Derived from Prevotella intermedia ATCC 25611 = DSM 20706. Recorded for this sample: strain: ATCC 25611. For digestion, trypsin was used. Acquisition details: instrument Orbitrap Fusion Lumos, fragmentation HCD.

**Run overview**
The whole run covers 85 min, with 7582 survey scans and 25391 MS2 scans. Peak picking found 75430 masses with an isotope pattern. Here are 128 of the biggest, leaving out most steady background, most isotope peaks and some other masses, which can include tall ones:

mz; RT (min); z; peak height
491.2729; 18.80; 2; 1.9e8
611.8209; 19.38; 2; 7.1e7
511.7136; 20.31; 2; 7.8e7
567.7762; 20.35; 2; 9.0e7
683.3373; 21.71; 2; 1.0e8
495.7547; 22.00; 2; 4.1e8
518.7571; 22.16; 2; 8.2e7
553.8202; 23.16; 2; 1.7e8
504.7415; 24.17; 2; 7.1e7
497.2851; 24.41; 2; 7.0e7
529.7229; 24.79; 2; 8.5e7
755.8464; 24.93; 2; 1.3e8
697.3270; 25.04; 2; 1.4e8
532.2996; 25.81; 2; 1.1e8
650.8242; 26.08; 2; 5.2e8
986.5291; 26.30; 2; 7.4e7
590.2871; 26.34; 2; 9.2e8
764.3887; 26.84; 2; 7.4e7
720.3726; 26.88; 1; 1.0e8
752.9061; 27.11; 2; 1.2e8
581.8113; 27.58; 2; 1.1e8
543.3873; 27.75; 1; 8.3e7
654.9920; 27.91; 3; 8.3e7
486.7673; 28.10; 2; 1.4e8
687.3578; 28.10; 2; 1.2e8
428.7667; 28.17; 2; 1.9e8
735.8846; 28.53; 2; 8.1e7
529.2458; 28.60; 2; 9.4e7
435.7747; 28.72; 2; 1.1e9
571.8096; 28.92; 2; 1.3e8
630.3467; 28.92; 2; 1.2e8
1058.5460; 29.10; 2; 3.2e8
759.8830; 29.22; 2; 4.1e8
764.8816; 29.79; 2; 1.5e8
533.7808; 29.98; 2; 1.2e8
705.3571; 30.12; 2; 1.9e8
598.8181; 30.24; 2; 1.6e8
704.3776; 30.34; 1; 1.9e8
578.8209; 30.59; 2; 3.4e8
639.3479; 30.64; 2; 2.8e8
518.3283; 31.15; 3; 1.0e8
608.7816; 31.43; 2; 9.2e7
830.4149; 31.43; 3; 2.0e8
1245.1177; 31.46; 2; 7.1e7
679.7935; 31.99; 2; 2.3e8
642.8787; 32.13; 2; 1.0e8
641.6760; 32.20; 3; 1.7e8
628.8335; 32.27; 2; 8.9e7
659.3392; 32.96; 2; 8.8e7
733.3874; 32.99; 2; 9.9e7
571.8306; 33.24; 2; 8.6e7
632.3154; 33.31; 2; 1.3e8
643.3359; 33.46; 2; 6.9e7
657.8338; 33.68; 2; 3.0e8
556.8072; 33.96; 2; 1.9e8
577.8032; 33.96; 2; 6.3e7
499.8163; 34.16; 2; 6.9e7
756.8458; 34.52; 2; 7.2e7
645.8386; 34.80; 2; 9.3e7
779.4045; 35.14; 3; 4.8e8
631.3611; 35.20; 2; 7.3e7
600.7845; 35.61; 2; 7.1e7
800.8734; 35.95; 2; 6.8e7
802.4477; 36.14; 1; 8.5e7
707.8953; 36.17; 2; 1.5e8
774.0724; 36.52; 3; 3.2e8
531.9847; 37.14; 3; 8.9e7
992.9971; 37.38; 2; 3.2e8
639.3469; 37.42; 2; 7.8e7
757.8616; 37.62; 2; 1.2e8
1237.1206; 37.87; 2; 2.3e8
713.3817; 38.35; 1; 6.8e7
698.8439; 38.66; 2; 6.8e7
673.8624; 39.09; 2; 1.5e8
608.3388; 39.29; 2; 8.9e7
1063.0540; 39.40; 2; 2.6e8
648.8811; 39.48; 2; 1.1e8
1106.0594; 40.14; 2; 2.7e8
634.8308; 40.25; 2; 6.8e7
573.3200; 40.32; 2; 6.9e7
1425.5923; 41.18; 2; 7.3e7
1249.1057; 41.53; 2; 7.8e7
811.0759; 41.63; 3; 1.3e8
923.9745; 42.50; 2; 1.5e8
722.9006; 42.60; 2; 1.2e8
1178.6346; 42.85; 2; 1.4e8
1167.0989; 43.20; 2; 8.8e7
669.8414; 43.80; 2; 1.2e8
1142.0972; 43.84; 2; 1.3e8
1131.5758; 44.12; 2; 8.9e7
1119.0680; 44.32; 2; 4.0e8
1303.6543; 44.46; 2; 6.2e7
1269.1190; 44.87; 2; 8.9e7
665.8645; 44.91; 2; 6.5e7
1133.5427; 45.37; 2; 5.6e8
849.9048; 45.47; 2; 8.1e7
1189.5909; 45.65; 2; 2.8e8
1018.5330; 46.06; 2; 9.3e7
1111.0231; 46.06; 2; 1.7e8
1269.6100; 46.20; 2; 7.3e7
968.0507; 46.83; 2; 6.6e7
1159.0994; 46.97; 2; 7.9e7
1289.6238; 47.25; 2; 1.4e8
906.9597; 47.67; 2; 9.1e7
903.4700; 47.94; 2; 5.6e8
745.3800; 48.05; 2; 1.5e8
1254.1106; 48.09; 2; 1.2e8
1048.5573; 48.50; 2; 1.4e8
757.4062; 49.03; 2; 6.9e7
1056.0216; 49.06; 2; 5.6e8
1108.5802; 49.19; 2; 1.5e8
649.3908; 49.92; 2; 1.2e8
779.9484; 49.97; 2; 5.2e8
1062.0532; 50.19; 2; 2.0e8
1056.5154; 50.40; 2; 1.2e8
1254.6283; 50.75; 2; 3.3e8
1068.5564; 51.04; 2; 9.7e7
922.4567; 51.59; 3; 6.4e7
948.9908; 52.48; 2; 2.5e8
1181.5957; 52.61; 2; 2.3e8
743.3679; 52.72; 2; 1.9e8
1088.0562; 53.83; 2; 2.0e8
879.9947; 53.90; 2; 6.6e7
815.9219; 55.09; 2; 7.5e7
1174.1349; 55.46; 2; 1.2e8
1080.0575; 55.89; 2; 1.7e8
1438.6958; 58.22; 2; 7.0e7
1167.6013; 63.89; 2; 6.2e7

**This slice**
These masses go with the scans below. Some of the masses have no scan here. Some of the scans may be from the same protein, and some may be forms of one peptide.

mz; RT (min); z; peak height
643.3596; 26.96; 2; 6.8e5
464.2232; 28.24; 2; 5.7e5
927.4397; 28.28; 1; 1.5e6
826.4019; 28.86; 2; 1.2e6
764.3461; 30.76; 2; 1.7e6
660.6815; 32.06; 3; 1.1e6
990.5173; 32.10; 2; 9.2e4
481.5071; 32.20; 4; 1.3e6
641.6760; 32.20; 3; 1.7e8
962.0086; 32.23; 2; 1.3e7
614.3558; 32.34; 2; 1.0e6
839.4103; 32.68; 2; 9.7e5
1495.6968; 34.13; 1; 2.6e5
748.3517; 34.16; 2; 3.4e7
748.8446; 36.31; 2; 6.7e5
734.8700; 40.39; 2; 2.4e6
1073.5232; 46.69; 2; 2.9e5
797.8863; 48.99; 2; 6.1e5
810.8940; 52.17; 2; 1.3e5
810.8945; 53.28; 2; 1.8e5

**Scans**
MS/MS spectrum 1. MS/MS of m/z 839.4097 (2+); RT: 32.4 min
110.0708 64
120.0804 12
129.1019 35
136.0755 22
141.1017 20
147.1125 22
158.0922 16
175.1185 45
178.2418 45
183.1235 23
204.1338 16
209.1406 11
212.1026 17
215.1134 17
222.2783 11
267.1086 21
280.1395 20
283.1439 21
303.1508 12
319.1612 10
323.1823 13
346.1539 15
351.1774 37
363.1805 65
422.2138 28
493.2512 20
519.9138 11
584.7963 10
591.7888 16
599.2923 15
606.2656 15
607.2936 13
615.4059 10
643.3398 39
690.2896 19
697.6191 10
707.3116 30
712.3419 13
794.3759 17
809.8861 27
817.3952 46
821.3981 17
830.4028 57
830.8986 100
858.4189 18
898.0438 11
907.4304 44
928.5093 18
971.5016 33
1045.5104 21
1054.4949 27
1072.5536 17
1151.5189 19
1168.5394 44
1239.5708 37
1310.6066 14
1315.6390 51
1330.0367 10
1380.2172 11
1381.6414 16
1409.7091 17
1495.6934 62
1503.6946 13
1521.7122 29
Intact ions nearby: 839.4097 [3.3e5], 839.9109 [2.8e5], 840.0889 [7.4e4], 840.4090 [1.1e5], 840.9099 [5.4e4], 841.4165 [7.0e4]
Interpreted peaks: immonium F = 120.08 | y1-NH3 = 158.09 | y1 = 175.12 | b1 = 183.12 | y2-NH3 = 215.11 | b3-NH3 = 280.14 | y3-NH3 = 346.15 | b4-NH3 = 351.18 | y3 = 363.18 | b5-NH3 = 422.21 | b6-NH3 = 493.25 | b13-H2O++ = 584.80 | y6 = 606.27 | b7-NH3 = 607.29 | y7-NH3 = 690.29 | y7 = 707.31 | precursor-H2O++ = 830.40 | precursor-NH3++ = 830.90 | b9 = 858.42 | y9 = 907.43 | b10 = 971.50 | y10 = 1054.49 | b11 = 1072.55 | y11-NH3 = 1151.52 | y11 = 1168.54 | y12 = 1239.57 | y13 = 1310.61 | b14 = 1315.64 | y14 = 1381.64 | y16 = 1495.69 | b16 = 1503.69
Best hit: [+26.0157]-RGGAAANFSITGGEMGR (confidence 0.90)
Source protein: Cell envelope biogenesis protein LolA (CTM58_10055, A0A2M8TQ75)

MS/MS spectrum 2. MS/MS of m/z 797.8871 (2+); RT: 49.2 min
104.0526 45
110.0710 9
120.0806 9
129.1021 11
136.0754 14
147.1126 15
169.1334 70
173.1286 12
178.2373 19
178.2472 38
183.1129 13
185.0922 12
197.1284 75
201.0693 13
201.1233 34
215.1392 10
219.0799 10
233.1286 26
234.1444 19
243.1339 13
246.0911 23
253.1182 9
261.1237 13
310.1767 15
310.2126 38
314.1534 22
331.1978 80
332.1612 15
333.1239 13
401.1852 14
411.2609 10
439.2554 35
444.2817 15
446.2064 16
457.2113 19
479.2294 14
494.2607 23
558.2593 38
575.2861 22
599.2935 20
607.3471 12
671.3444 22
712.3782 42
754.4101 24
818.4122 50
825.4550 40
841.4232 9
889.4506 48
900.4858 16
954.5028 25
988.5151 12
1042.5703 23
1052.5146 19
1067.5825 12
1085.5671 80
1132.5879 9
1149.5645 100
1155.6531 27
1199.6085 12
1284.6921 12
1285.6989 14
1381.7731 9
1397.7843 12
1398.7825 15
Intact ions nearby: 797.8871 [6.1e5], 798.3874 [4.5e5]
Interpreted peaks: immonium M = 104.05 | immonium F = 120.08 | y1-H2O = 129.10 | immonium Y = 136.08 | y1 = 147.11 | a2 = 173.13 | b2-H2O = 183.11 | b2 = 201.12 | y2 = 310.18 | b3-H2O = 314.15 | b3 = 332.16 | internal SMN = 333.12 | b4 = 446.21 | y3 = 457.21 | internal PYAF = 479.23 | y4-CH4SO = 494.26 | y4 = 558.26 | y9++ = 575.29 | y5-CH4SO = 607.35 | y5 = 671.34 | y6-CH4SO = 754.41 | y6 = 818.41 | y7-CH4SO = 825.46 | y7 = 889.45 | y8-CH4SO = 988.52 | y8 = 1052.51 | y9-CH4SO = 1085.57 | y9 = 1149.56 | y10-CH4SO = 1199.61
Best hit: LSMNPYAFITM[+15.9949]YK (confidence 0.99)
Source protein: Cell envelope biogenesis protein LolA (CTM58_10055, A0A2M8TQ75)

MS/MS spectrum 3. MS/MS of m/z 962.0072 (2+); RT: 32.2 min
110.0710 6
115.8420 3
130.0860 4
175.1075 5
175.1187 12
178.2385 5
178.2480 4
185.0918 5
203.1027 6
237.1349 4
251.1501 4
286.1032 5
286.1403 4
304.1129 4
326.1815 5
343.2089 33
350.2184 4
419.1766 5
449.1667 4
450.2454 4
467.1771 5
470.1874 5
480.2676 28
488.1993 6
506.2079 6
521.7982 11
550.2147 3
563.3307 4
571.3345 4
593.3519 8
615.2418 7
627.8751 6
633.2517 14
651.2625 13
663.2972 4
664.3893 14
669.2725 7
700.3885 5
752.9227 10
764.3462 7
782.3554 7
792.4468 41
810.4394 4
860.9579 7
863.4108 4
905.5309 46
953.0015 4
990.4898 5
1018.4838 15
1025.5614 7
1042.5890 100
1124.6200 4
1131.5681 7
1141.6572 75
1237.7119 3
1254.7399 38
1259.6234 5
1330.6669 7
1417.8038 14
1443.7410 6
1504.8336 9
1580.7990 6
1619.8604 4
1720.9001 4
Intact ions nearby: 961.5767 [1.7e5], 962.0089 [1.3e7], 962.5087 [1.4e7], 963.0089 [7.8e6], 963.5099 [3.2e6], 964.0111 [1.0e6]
Interpreted peaks: immonium H = 110.07 | a2 = 175.11 | y1 = 175.12 | b2-H2O = 185.09 | b2 = 203.10 | internal VH = 237.13 | internal HL = 251.15 | internal TDS-H2O = 286.10 | b3-H2O = 286.14 | internal TDS = 304.11 | y3-NH3 = 326.18 | y3 = 343.21 | internal IVH = 350.22 | b4 = 419.18 | internal HLQA = 450.25 | internal TDSY = 467.18 | y4 = 480.27 | b5-H2O = 488.20 | b5 = 506.21 | y9++ = 521.80 | y10++ = 571.33 | y5 = 593.35 | y11++ = 627.88 | b6-H2O = 651.26 | y6 = 664.39 | b6 = 669.27 | y13++ = 752.92 | b7-H2O = 764.35 | b7 = 782.36 | y7 = 792.45 | y14++ = 810.44 | y15++ = 860.96 | b8-H2O = 863.41 | y8 = 905.53 | precursor-H2O++ = 953.00 | a9 = 990.49 | b9 = 1018.48 | y9-NH3 = 1025.56 | y9 = 1042.59 | b10 = 1131.57 | y10 = 1141.66 | y11-NH3 = 1237.71 | y11 = 1254.74 | b11 = 1259.62 | b12 = 1330.67 | y12 = 1417.80 | b13 = 1443.74 | y13 = 1504.83 | b14 = 1580.80 | y14 = 1619.86 | y15 = 1720.90
Best hit: TTTDSYIVHLQAIHPAR (confidence 0.99)
Source protein: Cell envelope biogenesis protein LolA (CTM58_10055, A0A2M8TQ75)

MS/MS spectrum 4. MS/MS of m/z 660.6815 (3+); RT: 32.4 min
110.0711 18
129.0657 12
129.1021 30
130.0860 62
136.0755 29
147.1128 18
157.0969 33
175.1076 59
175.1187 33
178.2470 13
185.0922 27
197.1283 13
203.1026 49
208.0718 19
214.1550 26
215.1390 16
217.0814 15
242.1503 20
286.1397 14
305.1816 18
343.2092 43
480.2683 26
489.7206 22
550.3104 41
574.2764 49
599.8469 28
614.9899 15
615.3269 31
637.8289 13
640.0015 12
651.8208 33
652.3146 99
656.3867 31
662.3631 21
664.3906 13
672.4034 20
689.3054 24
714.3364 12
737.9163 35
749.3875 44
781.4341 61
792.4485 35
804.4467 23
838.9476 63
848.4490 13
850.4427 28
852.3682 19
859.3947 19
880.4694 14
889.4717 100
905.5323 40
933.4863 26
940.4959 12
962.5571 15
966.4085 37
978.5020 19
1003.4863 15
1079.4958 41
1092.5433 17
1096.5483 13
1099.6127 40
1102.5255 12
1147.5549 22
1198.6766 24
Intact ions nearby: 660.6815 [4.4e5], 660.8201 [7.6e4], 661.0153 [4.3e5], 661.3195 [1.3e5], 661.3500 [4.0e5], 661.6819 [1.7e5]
Against scan 3, this peptide measures about 57.02 Da heavier. The peaks in common include that scan's b2, y1, y3, y4, y6, y7 and y8. Shifted by that mass, divided by the ion's charge: that scan's y9 to 1099.61, y9++ to 550.31, y10 to 1198.68, y10++ to 599.85, y11++ to 656.39.
Interpreted peaks: immonium H = 110.07 | immonium Y = 136.08 | a2 = 175.11 | y1 = 175.12 | b2-H2O = 185.09 | b2 = 203.10 | internal LQ-CO = 214.16 | internal TD = 217.08 | internal LQ = 242.15 | b3-H2O = 286.14 | y3 = 343.21 | y4 = 480.27 | y9++ = 550.31 | y10++ = 599.85 | y11++ = 656.39 | y6 = 664.39 | y12++ = 737.92 | y13++ = 781.43 | y7 = 792.45 | y14++ = 838.95 | y15-H2O++ = 880.47 | y15++ = 889.47 | y8 = 905.53 | y9 = 1099.61 | y10 = 1198.68
Best hit: TTTDSYIVH[+57.0215]LQAIHPAR (confidence 0.75)
Source protein: Cell envelope biogenesis protein LolA (CTM58_10055, A0A2M8TQ75), if the peptide is right

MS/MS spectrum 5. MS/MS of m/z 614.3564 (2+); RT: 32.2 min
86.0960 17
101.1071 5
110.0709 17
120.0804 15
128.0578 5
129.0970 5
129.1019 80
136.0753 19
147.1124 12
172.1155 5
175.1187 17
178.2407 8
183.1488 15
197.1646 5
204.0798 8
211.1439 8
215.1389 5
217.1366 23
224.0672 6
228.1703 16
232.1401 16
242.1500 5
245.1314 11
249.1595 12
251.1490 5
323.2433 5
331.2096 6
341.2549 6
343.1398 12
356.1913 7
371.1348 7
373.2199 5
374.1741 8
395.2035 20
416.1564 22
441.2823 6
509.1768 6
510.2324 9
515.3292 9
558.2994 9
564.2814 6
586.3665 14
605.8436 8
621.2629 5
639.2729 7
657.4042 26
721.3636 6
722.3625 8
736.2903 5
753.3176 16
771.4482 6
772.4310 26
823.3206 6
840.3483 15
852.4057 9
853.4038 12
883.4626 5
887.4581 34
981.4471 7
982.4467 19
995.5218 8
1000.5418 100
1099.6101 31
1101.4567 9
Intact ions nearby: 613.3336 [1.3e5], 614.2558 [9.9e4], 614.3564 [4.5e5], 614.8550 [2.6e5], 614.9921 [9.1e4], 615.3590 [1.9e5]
Interpreted peaks: immonium L/I = 86.10 | a1 = 101.11 | y1 = 175.12 | b2-NH3 = 211.14 | b2 = 228.17 | y2 = 232.14 | b3-H2O = 323.24 | y3 = 331.21 | b3 = 341.25 | y5 = 515.33 | y6 = 586.37 | precursor-NH3++ = 605.84 | y7 = 657.40 | y8 = 772.43 | y9 = 887.46 | y10 = 1000.54 | y11 = 1099.61
Best hit: KVLDN[+0.9840]AAAIVGR (confidence 0.98)
Source protein: Cell envelope biogenesis protein LolA (CTM58_10055, A0A2M8TQ75)

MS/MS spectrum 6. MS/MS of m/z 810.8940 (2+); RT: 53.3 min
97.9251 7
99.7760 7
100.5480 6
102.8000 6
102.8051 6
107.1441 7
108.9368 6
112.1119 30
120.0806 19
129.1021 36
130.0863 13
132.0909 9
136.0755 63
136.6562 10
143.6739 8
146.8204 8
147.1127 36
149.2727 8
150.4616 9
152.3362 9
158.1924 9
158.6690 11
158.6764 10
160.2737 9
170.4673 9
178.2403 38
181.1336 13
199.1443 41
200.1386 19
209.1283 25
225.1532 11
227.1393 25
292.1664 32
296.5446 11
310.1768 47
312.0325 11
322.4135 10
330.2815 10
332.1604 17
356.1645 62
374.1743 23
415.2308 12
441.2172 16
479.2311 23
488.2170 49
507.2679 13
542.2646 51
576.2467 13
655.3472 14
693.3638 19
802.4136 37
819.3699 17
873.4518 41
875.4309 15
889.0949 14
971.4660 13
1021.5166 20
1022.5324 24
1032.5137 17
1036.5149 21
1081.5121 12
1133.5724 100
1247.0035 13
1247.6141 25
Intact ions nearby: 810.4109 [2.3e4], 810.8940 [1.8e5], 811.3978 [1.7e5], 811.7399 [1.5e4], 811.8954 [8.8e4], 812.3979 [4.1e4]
Against scan 2, the neutral mass is about 26.01 Da heavier. Shared peaks include that scan's y1 and y2. Moved by the same mass: that scan's b2 to 227.14.
Interpreted peaks: a1 = 112.11 | immonium F = 120.08 | y1-H2O = 129.10 | y1-NH3 = 130.09 | immonium Y = 136.08 | y1 = 147.11 | a2 = 199.14 | b2-H2O = 209.13 | b2 = 227.14 | y2-H2O = 292.17 | y2 = 310.18 | internal PYA = 332.16 | b3-H2O = 356.16 | b3 = 374.17 | y3 = 441.22 | internal PYAF = 479.23 | b4 = 488.22 | y4 = 542.26 | y5 = 655.35 | internal PYAFIT = 693.36 | y6 = 802.41 | b7 = 819.37 | y7 = 873.45 | y8 = 1036.51 | y9 = 1133.57 | y10 = 1247.61
Best hit: [+26.0157]-LSM[+15.9949]NPYAFITMYK (confidence 0.90)
Source protein: Cell envelope biogenesis protein LolA (CTM58_10055, A0A2M8TQ75)

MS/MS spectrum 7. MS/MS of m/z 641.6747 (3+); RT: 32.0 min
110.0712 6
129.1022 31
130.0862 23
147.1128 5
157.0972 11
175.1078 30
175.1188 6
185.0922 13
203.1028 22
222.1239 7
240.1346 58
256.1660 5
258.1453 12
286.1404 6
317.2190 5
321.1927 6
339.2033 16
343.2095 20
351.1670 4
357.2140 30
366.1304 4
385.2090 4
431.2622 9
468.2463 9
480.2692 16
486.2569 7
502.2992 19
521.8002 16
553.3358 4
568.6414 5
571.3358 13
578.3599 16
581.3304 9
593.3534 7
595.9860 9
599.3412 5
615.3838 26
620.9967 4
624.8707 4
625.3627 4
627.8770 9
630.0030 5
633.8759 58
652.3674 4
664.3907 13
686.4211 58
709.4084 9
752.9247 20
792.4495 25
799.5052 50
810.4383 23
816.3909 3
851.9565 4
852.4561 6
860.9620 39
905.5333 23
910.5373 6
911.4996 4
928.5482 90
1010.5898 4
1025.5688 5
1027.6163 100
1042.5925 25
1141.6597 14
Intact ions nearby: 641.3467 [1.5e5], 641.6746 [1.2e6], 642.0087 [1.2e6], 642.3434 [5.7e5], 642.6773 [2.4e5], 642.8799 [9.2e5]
The same neutral mass as scan 3, at another charge and at about the same time. Recurring here: scan 3's y9, y9++, y10, y10++, y11++, y13++, y14++ and y15++.
Interpreted peaks: immonium H = 110.07 | a2 = 175.11 | y1 = 175.12 | b2-H2O = 185.09 | b2 = 203.10 | b3-H2O = 286.14 | y3 = 343.21 | internal DSY = 366.13 | y4 = 480.27 | y9++ = 521.80 | y10++ = 571.34 | y5 = 593.35 | y11++ = 627.88 | y6 = 664.39 | y12++ = 709.41 | y13++ = 752.92 | y7 = 792.45 | y14++ = 810.44 | y15-H2O++ = 851.96 | y15-NH3++ = 852.46 | y15++ = 860.96 | y8 = 905.53 | y9-NH3 = 1025.57 | y9 = 1042.59 | y10 = 1141.66
Best hit: TTTDSYIVHLQAIHPAR (confidence 0.99)
Source protein: Cell envelope biogenesis protein LolA (CTM58_10055, A0A2M8TQ75)

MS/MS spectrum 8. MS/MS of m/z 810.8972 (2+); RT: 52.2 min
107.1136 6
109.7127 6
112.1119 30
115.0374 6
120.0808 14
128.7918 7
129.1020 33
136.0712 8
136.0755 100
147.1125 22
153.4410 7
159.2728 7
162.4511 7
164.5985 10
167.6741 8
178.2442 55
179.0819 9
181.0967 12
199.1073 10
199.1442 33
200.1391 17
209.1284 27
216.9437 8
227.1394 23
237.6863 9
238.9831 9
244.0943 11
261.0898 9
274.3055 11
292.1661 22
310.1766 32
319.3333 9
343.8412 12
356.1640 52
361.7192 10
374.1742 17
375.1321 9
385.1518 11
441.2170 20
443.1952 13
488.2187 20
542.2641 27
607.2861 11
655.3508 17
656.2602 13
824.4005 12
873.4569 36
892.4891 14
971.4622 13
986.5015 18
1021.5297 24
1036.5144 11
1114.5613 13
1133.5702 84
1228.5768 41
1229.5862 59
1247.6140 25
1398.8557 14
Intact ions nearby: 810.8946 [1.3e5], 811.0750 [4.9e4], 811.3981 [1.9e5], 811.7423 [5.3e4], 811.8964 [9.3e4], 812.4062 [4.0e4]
The same precursor as scan 6. Recurring here: scan 6's y2, y3, y4, y5, y7, y8, y9 and y10.
Interpreted peaks: a1 = 112.11 | immonium F = 120.08 | y1-H2O = 129.10 | immonium Y = 136.08 | y1 = 147.11 | a2 = 199.14 | b2-H2O = 209.13 | b2 = 227.14 | y2-H2O = 292.17 | y2 = 310.18 | b3-H2O = 356.16 | b3 = 374.17 | y3 = 441.22 | b4 = 488.22 | y4 = 542.26 | y5 = 655.35 | y7 = 873.46 | y8 = 1036.51 | y9 = 1133.57 | y10 = 1247.61
Best hit: [+26.0157]-LSM[+15.9949]NPYAFITMYK (confidence 0.90)
Source protein: Cell envelope biogenesis protein LolA (CTM58_10055, A0A2M8TQ75)

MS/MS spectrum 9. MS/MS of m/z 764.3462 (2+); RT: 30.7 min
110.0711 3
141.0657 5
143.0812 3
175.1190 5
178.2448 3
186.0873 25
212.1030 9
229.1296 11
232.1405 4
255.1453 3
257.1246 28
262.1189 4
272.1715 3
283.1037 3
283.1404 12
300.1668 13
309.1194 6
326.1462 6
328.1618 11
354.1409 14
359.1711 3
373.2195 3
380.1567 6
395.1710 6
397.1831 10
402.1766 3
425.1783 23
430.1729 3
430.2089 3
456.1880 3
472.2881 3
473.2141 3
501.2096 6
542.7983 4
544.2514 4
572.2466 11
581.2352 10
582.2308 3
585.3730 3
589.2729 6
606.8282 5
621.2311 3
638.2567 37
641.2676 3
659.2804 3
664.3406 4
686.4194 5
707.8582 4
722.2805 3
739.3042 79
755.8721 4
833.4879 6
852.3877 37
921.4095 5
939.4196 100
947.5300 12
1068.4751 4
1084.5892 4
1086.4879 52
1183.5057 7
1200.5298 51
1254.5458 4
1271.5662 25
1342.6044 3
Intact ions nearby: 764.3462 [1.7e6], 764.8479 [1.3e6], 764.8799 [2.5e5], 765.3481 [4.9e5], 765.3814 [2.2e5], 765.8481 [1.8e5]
Interpreted peaks: internal AA = 143.08 | y1 = 175.12 | b3 = 186.09 | a4 = 229.13 | y2 = 232.14 | b4 = 257.12 | internal NF = 262.12 | a5 = 300.17 | b5 = 328.16 | y3 = 395.17 | b6-NH3 = 425.18 | b7-NH3 = 572.25 | y5 = 581.24 | b7 = 589.27 | y6-NH3 = 621.23 | y6 = 638.26 | b8-NH3 = 659.28 | y7-NH3 = 722.28 | y7 = 739.30 | y8 = 852.39 | y9-H2O = 921.41 | y9 = 939.42 | y10-H2O = 1068.48 | y10 = 1086.49 | y11-NH3 = 1183.51 | y11 = 1200.53 | y12-NH3 = 1254.55 | y12 = 1271.57 | y13 = 1342.60
Best hit: GGAAANFSITGGEM[+31.9898]GR (confidence 0.90)
Source protein: Cell envelope biogenesis protein LolA (CTM58_10055, A0A2M8TQ75)

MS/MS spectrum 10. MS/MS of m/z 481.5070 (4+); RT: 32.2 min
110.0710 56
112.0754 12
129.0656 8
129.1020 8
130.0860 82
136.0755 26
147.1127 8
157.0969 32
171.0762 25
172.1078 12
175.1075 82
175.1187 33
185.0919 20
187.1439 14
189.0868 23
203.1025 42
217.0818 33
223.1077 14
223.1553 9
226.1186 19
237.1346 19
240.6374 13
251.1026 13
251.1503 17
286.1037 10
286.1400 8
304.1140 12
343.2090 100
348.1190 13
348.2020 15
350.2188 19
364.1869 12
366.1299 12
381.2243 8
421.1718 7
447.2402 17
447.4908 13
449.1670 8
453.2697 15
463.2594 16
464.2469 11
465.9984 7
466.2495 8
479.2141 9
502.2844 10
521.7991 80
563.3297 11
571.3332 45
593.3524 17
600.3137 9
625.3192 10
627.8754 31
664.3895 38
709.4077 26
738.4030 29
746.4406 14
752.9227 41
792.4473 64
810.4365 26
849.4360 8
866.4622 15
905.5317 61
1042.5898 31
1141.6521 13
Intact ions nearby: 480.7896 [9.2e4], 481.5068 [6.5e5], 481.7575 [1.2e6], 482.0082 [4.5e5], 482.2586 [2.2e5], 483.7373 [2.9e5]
The same neutral mass as scan 3, in a different charge state and at about the same time. The peaks in common include that scan's y8, y9, y9++, y10, y10++, y11++, y13++ and y14++.
Interpreted peaks: immonium H = 110.07 | immonium Y = 136.08 | y3++ = 172.11 | a2 = 175.11 | y1 = 175.12 | b2-H2O = 185.09 | internal TD-CO = 189.09 | b2 = 203.10 | internal TD = 217.08 | internal SY-CO = 223.11 | internal HL-CO = 223.16 | internal VH = 237.13 | y4++ = 240.64 | internal SY = 251.10 | internal HL = 251.15 | internal TDS-H2O = 286.10 | b3-H2O = 286.14 | internal TDS = 304.11 | y3 = 343.21 | internal DSY-H2O = 348.12 | y9+++ = 348.20 | internal IVH = 350.22 | internal SYI = 364.19 | internal DSY = 366.13 | y10+++ = 381.22 | y8++ = 453.27 | internal DSYI = 479.21 | y13+++ = 502.28 | y9++ = 521.80 | y10++ = 571.33 | y5 = 593.35 | y11++ = 627.88 | y6 = 664.39 | y12++ = 709.41 | y13++ = 752.92 | y7 = 792.45 | y14++ = 810.44 | y8 = 905.53 | y9 = 1042.59 | y10 = 1141.65
Best hit: TTTDSYIVHLQAIHPAR (confidence 0.99)
Source protein: Cell envelope biogenesis protein LolA (CTM58_10055, A0A2M8TQ75)

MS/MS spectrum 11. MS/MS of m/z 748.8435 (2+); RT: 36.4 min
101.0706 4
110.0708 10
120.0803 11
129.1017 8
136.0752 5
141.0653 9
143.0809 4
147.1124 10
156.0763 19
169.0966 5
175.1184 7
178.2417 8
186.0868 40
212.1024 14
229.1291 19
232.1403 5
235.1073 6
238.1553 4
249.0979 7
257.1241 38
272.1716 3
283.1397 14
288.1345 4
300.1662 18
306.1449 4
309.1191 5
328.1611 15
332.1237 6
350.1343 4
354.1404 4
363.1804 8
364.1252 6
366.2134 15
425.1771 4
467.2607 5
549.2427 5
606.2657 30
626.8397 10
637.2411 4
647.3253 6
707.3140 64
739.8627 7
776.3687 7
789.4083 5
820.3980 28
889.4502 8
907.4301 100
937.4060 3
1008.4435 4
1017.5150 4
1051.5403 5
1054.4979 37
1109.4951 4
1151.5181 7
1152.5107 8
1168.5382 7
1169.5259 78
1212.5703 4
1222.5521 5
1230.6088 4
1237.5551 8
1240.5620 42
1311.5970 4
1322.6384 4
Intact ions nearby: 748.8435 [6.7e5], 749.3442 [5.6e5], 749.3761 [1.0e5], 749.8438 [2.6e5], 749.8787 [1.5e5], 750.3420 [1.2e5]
Against scan 9, the neutral mass is about 31.01 Da lighter. Shared peaks include scan 9's b3, b4, b5, y1 and y2. Shifted by that mass: that scan's y11 to 1169.53, y12 to 1240.56, y13 to 1311.60.
Interpreted peaks: immonium F = 120.08 | internal AA = 143.08 | y1 = 175.12 | b3 = 186.09 | a4 = 229.13 | y2 = 232.14 | internal FS = 235.11 | b4 = 257.12 | a5 = 300.17 | b5 = 328.16 | internal N[+0.9840]FS-H2O = 332.12 | internal N[+0.9840]FS = 350.13 | y3 = 363.18 | b6-H2O = 425.18 | y5 = 549.24 | y6 = 606.27 | y7 = 707.31 | y8 = 820.40 | y9 = 907.43 | y10 = 1054.50 | y11-H2O = 1151.52 | y11 = 1169.53 | y12-H2O = 1222.55 | y12 = 1240.56 | y13 = 1311.60
Best hit: GGAAAN[+0.9840]FSITGGEMGR (confidence 0.99)
Source protein: Cell envelope biogenesis protein LolA (CTM58_10055, A0A2M8TQ75)

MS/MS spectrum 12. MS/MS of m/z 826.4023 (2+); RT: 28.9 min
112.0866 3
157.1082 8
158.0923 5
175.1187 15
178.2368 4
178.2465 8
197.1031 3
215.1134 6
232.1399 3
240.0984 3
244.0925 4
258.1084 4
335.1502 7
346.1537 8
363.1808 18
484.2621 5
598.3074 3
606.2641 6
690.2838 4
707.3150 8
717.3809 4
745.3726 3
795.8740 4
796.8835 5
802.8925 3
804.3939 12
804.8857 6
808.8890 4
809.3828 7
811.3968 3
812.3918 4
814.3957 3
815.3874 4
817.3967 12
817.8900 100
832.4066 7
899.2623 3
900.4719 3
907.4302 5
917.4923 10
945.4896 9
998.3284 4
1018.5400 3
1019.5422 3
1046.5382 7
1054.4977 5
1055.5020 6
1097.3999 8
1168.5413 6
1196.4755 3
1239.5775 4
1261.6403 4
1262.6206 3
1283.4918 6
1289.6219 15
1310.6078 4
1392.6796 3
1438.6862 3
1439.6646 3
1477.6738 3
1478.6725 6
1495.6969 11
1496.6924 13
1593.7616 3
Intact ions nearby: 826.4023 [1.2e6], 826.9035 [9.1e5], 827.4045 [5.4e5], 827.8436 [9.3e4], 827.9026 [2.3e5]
Against scan 1, this peptide measures about 26.01 Da lighter. The peaks in common include scan 1's y6, y7, y9, y10, y11, y12, y13 and y16. Moved by the same mass: scan 1's b9 to 832.41, b10 to 945.49, b11 to 1046.54, b14 to 1289.62, b16 to 1477.67.
Interpreted peaks: immonium R-NH3 = 112.09 | y1-H2O = 157.11 | y1-NH3 = 158.09 | y1 = 175.12 | b2-NH3 = 197.10 | y2-NH3 = 215.11 | y2 = 232.14 | internal GGE = 244.09 | y3-NH3 = 346.15 | y3 = 363.18 | b6 = 484.26 | b7 = 598.31 | y6 = 606.26 | y7-NH3 = 690.28 | y7 = 707.32 | a8 = 717.38 | b8 = 745.37 | b9-H2O = 814.40 | precursor-H2O++ = 817.40 | precursor-NH3++ = 817.89 | b9 = 832.41 | y9 = 907.43 | a10 = 917.49 | b10 = 945.49 | a11 = 1018.54 | a11 iso1 = 1019.54 | b11 = 1046.54 | y10 = 1054.50 | y10 iso1 = 1055.50 | y11 = 1168.54 | y12 = 1239.58 | b14 = 1289.62 | y13 = 1310.61 | y15 = 1438.69 | b16 = 1477.67 | y16-NH3 = 1478.67 | y16 = 1495.70 | y16 iso1 = 1496.69
Best hit: RGGAAANFSITGGEMGR (confidence 0.99)
Source protein: Cell envelope biogenesis protein LolA (CTM58_10055, A0A2M8TQ75)

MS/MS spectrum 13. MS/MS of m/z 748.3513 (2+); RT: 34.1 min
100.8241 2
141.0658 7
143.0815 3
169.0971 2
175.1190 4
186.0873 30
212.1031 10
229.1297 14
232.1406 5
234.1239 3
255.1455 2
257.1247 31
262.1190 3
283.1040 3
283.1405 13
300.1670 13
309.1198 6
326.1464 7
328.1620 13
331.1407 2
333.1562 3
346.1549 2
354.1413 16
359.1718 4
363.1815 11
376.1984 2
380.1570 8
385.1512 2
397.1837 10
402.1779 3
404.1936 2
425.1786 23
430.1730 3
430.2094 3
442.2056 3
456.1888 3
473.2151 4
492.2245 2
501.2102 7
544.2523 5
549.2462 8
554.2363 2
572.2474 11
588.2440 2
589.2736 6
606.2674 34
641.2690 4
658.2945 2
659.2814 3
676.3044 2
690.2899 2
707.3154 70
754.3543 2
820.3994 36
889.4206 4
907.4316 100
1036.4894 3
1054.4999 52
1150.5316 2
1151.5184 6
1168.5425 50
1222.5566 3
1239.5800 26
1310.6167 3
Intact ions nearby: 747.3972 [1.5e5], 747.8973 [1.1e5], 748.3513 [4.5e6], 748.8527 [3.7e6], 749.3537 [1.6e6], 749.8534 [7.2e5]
Against scan 11, this peptide measures about 0.98 Da lighter. The peaks in common include scan 11's y2, y3, y5, y6, y7, y8, y9 and y10. Moved by the same mass: scan 11's y11 to 1168.54, y12 to 1239.58, y13 to 1310.62.
Interpreted peaks: internal AA = 143.08 | y1 = 175.12 | b3 = 186.09 | a4 = 229.13 | y2 = 232.14 | internal NF-CO = 234.12 | b4 = 257.12 | internal NF = 262.12 | a5 = 300.17 | b5 = 328.16 | internal ANF = 333.16 | y3-NH3 = 346.15 | y3 = 363.18 | internal AANF = 404.19 | b6-NH3 = 425.18 | b6 = 442.21 | y4 = 492.22 | y5 = 549.25 | b7-NH3 = 572.25 | b7 = 589.27 | y6 = 606.27 | b8-H2O = 658.29 | b8-NH3 = 659.28 | b8 = 676.30 | y7-NH3 = 690.29 | y7 = 707.32 | y8 = 820.40 | y9-H2O = 889.42 | y9 = 907.43 | y10-H2O = 1036.49 | y10 = 1054.50 | y11-H2O = 1150.53 | y11-NH3 = 1151.52 | y11 = 1168.54 | y12-NH3 = 1222.56 | y12 = 1239.58 | y13 = 1310.62
Best hit: GGAAANFSITGGEMGR (confidence 0.99)
Source protein: Cell envelope biogenesis protein LolA (CTM58_10055, A0A2M8TQ75)

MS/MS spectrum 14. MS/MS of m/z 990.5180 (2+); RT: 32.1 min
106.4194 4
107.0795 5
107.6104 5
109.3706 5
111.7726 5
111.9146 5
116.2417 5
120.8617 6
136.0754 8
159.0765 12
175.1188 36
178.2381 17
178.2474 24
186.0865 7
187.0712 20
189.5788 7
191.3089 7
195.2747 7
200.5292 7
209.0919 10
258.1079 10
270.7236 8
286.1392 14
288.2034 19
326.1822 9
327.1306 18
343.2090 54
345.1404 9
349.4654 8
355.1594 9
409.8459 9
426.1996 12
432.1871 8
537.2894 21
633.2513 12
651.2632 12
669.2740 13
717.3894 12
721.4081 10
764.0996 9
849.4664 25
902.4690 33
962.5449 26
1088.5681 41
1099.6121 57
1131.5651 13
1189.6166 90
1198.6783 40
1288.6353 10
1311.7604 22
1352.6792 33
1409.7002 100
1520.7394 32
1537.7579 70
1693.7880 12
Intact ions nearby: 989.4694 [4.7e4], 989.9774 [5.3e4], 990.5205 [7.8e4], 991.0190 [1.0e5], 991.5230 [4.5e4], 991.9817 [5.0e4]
Relative to scan 7, the neutral mass is about 57.02 Da heavier. The peaks in common include scan 7's y1 and y3. Shifted by that mass: that scan's y4 to 537.29, y6 to 721.41, y7 to 849.47, y8 to 962.54, y9 to 1099.61.
Interpreted peaks: immonium Y = 136.08 | y1 = 175.12 | b3-H2O = 286.14 | y3-NH3 = 326.18 | y3 = 343.21 | y4 = 537.29 | b6-H2O = 651.26 | b6 = 669.27 | y6 = 721.41 | y7 = 849.47 | y8 = 962.54 | y9 = 1099.61 | b10 = 1131.57 | y10 = 1198.68 | y11 = 1311.76
Best hit: TTTDSYIVHLQAIH[+57.0215]PAR (confidence 0.90)
Source protein: Cell envelope biogenesis protein LolA (CTM58_10055, A0A2M8TQ75)

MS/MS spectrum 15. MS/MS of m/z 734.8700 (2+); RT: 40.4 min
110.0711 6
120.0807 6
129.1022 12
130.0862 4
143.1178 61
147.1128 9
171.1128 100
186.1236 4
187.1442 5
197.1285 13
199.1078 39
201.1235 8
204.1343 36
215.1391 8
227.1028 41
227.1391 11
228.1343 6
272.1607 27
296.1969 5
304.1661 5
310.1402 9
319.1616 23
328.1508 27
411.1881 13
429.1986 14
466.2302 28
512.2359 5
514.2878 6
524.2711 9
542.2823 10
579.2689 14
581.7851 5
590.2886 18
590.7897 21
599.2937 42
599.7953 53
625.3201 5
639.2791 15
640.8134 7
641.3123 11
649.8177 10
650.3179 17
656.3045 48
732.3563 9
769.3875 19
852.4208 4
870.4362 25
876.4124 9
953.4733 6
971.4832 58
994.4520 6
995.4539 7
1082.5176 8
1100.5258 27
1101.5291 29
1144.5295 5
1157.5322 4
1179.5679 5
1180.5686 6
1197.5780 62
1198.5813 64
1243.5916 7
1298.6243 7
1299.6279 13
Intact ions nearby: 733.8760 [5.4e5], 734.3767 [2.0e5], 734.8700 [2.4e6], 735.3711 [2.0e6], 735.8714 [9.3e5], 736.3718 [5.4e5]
Interpreted peaks: immonium F = 120.08 | y1-H2O = 129.10 | y1-NH3 = 130.09 | a2 = 143.12 | y1 = 147.11 | b2 = 171.11 | y2-H2O = 186.12 | internal TI-CO = 187.14 | internal TI-H2O = 197.13 | internal TP = 199.11 | internal VT = 201.12 | y2 = 204.13 | internal TI = 215.14 | internal PE = 227.10 | b3 = 272.16 | internal IW[+3.9949] = 304.17 | internal TPE-H2O = 310.14 | y3 = 319.16 | internal TPE = 328.15 | internal TPET = 429.20 | y4 = 466.23 | internal PETTI = 542.28 | y10-H2O++ = 590.29 | y10-H2O++ iso1 = 590.79 | y5-NH3 = 639.28 | y11-H2O++ = 640.81 | y11-H2O++ iso1 = 641.31 | y11++ = 649.82 | y5 = 656.30 | internal PETTIW[+3.9949] = 732.36 | y6 = 769.39 | y7-H2O = 852.42 | y7 = 870.44 | y8-H2O = 953.47 | y8 = 971.48 | y9-H2O = 1082.52 | y9 = 1100.53 | y9 iso1 = 1101.53 | y10-H2O = 1179.57 | y10-H2O iso1 = 1180.57 | y10 = 1197.58 | y10 iso1 = 1198.58 | y11 = 1298.62
Best hit: AVTPETTIW[+3.9949]FDGK (confidence 0.90)
Source protein: Cell envelope biogenesis protein LolA (CTM58_10055, A0A2M8TQ75)

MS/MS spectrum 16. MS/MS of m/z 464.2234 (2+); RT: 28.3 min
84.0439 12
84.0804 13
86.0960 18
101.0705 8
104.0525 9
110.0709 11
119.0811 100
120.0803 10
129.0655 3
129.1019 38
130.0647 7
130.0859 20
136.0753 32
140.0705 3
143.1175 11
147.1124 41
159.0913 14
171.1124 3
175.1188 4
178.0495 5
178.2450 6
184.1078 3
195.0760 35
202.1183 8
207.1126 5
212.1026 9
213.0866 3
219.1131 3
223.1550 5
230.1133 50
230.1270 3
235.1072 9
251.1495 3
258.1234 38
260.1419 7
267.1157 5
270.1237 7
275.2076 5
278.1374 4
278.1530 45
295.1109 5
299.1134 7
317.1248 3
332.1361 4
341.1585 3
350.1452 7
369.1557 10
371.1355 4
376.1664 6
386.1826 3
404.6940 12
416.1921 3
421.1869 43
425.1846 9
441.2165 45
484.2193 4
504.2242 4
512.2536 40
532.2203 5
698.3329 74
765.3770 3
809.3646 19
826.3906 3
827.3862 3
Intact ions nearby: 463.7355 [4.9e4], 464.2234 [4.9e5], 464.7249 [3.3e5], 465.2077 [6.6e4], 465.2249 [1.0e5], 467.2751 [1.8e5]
Interpreted peaks: immonium Q-NH3 = 84.04 | immonium K-NH3 = 84.08 | immonium Q = 101.07 | immonium M = 104.05 | y1-H2O = 129.10 | y1-NH3 = 130.09 | immonium Y = 136.08 | y1 = 147.11 | immonium W = 159.09 | a2 = 202.12 | internal AY-CO = 207.11 | b2-H2O = 212.10 | b2-NH3 = 213.09 | b2 = 230.11 | internal WA-CO = 230.13 | internal AY = 235.11 | internal WA = 258.12 | y2-H2O = 260.14 | internal YM-CO = 267.12 | y2 = 278.15 | internal YM = 295.11 | y5-NH3++ = 341.16 | internal QWA = 386.18 | b3 = 416.19 | internal WAY = 421.19 | y3 = 441.22 | y4 = 512.25 | y5 = 698.33 | y6-NH3 = 809.36 | y6 = 826.39
Best hit: TQWAYMK (confidence 0.99)
Source protein: Cell envelope biogenesis protein LolA (CTM58_10055, A0A2M8TQ75)

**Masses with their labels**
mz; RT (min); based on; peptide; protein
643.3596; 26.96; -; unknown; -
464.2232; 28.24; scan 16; TQWAYMK; Cell envelope biogenesis protein LolA (A0A2M8TQ75)
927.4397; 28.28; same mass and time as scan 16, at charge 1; TQWAYMK; Cell envelope biogenesis protein LolA (A0A2M8TQ75)
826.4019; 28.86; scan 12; RGGAAANFSITGGEMGR; Cell envelope biogenesis protein LolA (A0A2M8TQ75)
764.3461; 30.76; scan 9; GGAAANFSITGGEM[+31.9898]GR; Cell envelope biogenesis protein LolA (A0A2M8TQ75)
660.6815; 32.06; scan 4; TTTDSYIVH[+57.0215]LQAIHPAR (uncertain); Cell envelope biogenesis protein LolA (A0A2M8TQ75), if the peptide is right
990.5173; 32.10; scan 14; TTTDSYIVHLQAIH[+57.0215]PAR; Cell envelope biogenesis protein LolA (A0A2M8TQ75)
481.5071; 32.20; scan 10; TTTDSYIVHLQAIHPAR; Cell envelope biogenesis protein LolA (A0A2M8TQ75)
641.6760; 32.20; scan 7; TTTDSYIVHLQAIHPAR; Cell envelope biogenesis protein LolA (A0A2M8TQ75)
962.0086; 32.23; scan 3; TTTDSYIVHLQAIHPAR; Cell envelope biogenesis protein LolA (A0A2M8TQ75)
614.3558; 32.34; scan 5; KVLDN[+0.9840]AAAIVGR; Cell envelope biogenesis protein LolA (A0A2M8TQ75)
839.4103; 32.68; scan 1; [+26.0157]-RGGAAANFSITGGEMGR; Cell envelope biogenesis protein LolA (A0A2M8TQ75)
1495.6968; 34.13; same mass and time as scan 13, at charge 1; GGAAANFSITGGEMGR; Cell envelope biogenesis protein LolA (A0A2M8TQ75)
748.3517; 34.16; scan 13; GGAAANFSITGGEMGR; Cell envelope biogenesis protein LolA (A0A2M8TQ75)
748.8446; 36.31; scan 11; GGAAAN[+0.9840]FSITGGEMGR; Cell envelope biogenesis protein LolA (A0A2M8TQ75)
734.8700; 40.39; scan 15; AVTPETTIW[+3.9949]FDGK; Cell envelope biogenesis protein LolA (A0A2M8TQ75)
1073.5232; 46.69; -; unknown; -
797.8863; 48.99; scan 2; LSMNPYAFITM[+15.9949]YK; Cell envelope biogenesis protein LolA (A0A2M8TQ75)
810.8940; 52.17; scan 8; [+26.0157]-LSM[+15.9949]NPYAFITMYK; Cell envelope biogenesis protein LolA (A0A2M8TQ75)
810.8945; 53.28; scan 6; [+26.0157]-LSM[+15.9949]NPYAFITMYK; Cell envelope biogenesis protein LolA (A0A2M8TQ75)

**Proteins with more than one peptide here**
- Scans 1, 2, 3, 5, 6, 7, 8, 9, 10, 11, 12, 13, 14, 15 and 16: 7 peptides of Cell envelope biogenesis protein LolA (CTM58_10055, A0A2M8TQ75). These scans cover residues 29-57, 71-90, 106-118 and 127-143 of its 203 residues. Scan 4 may belong here too.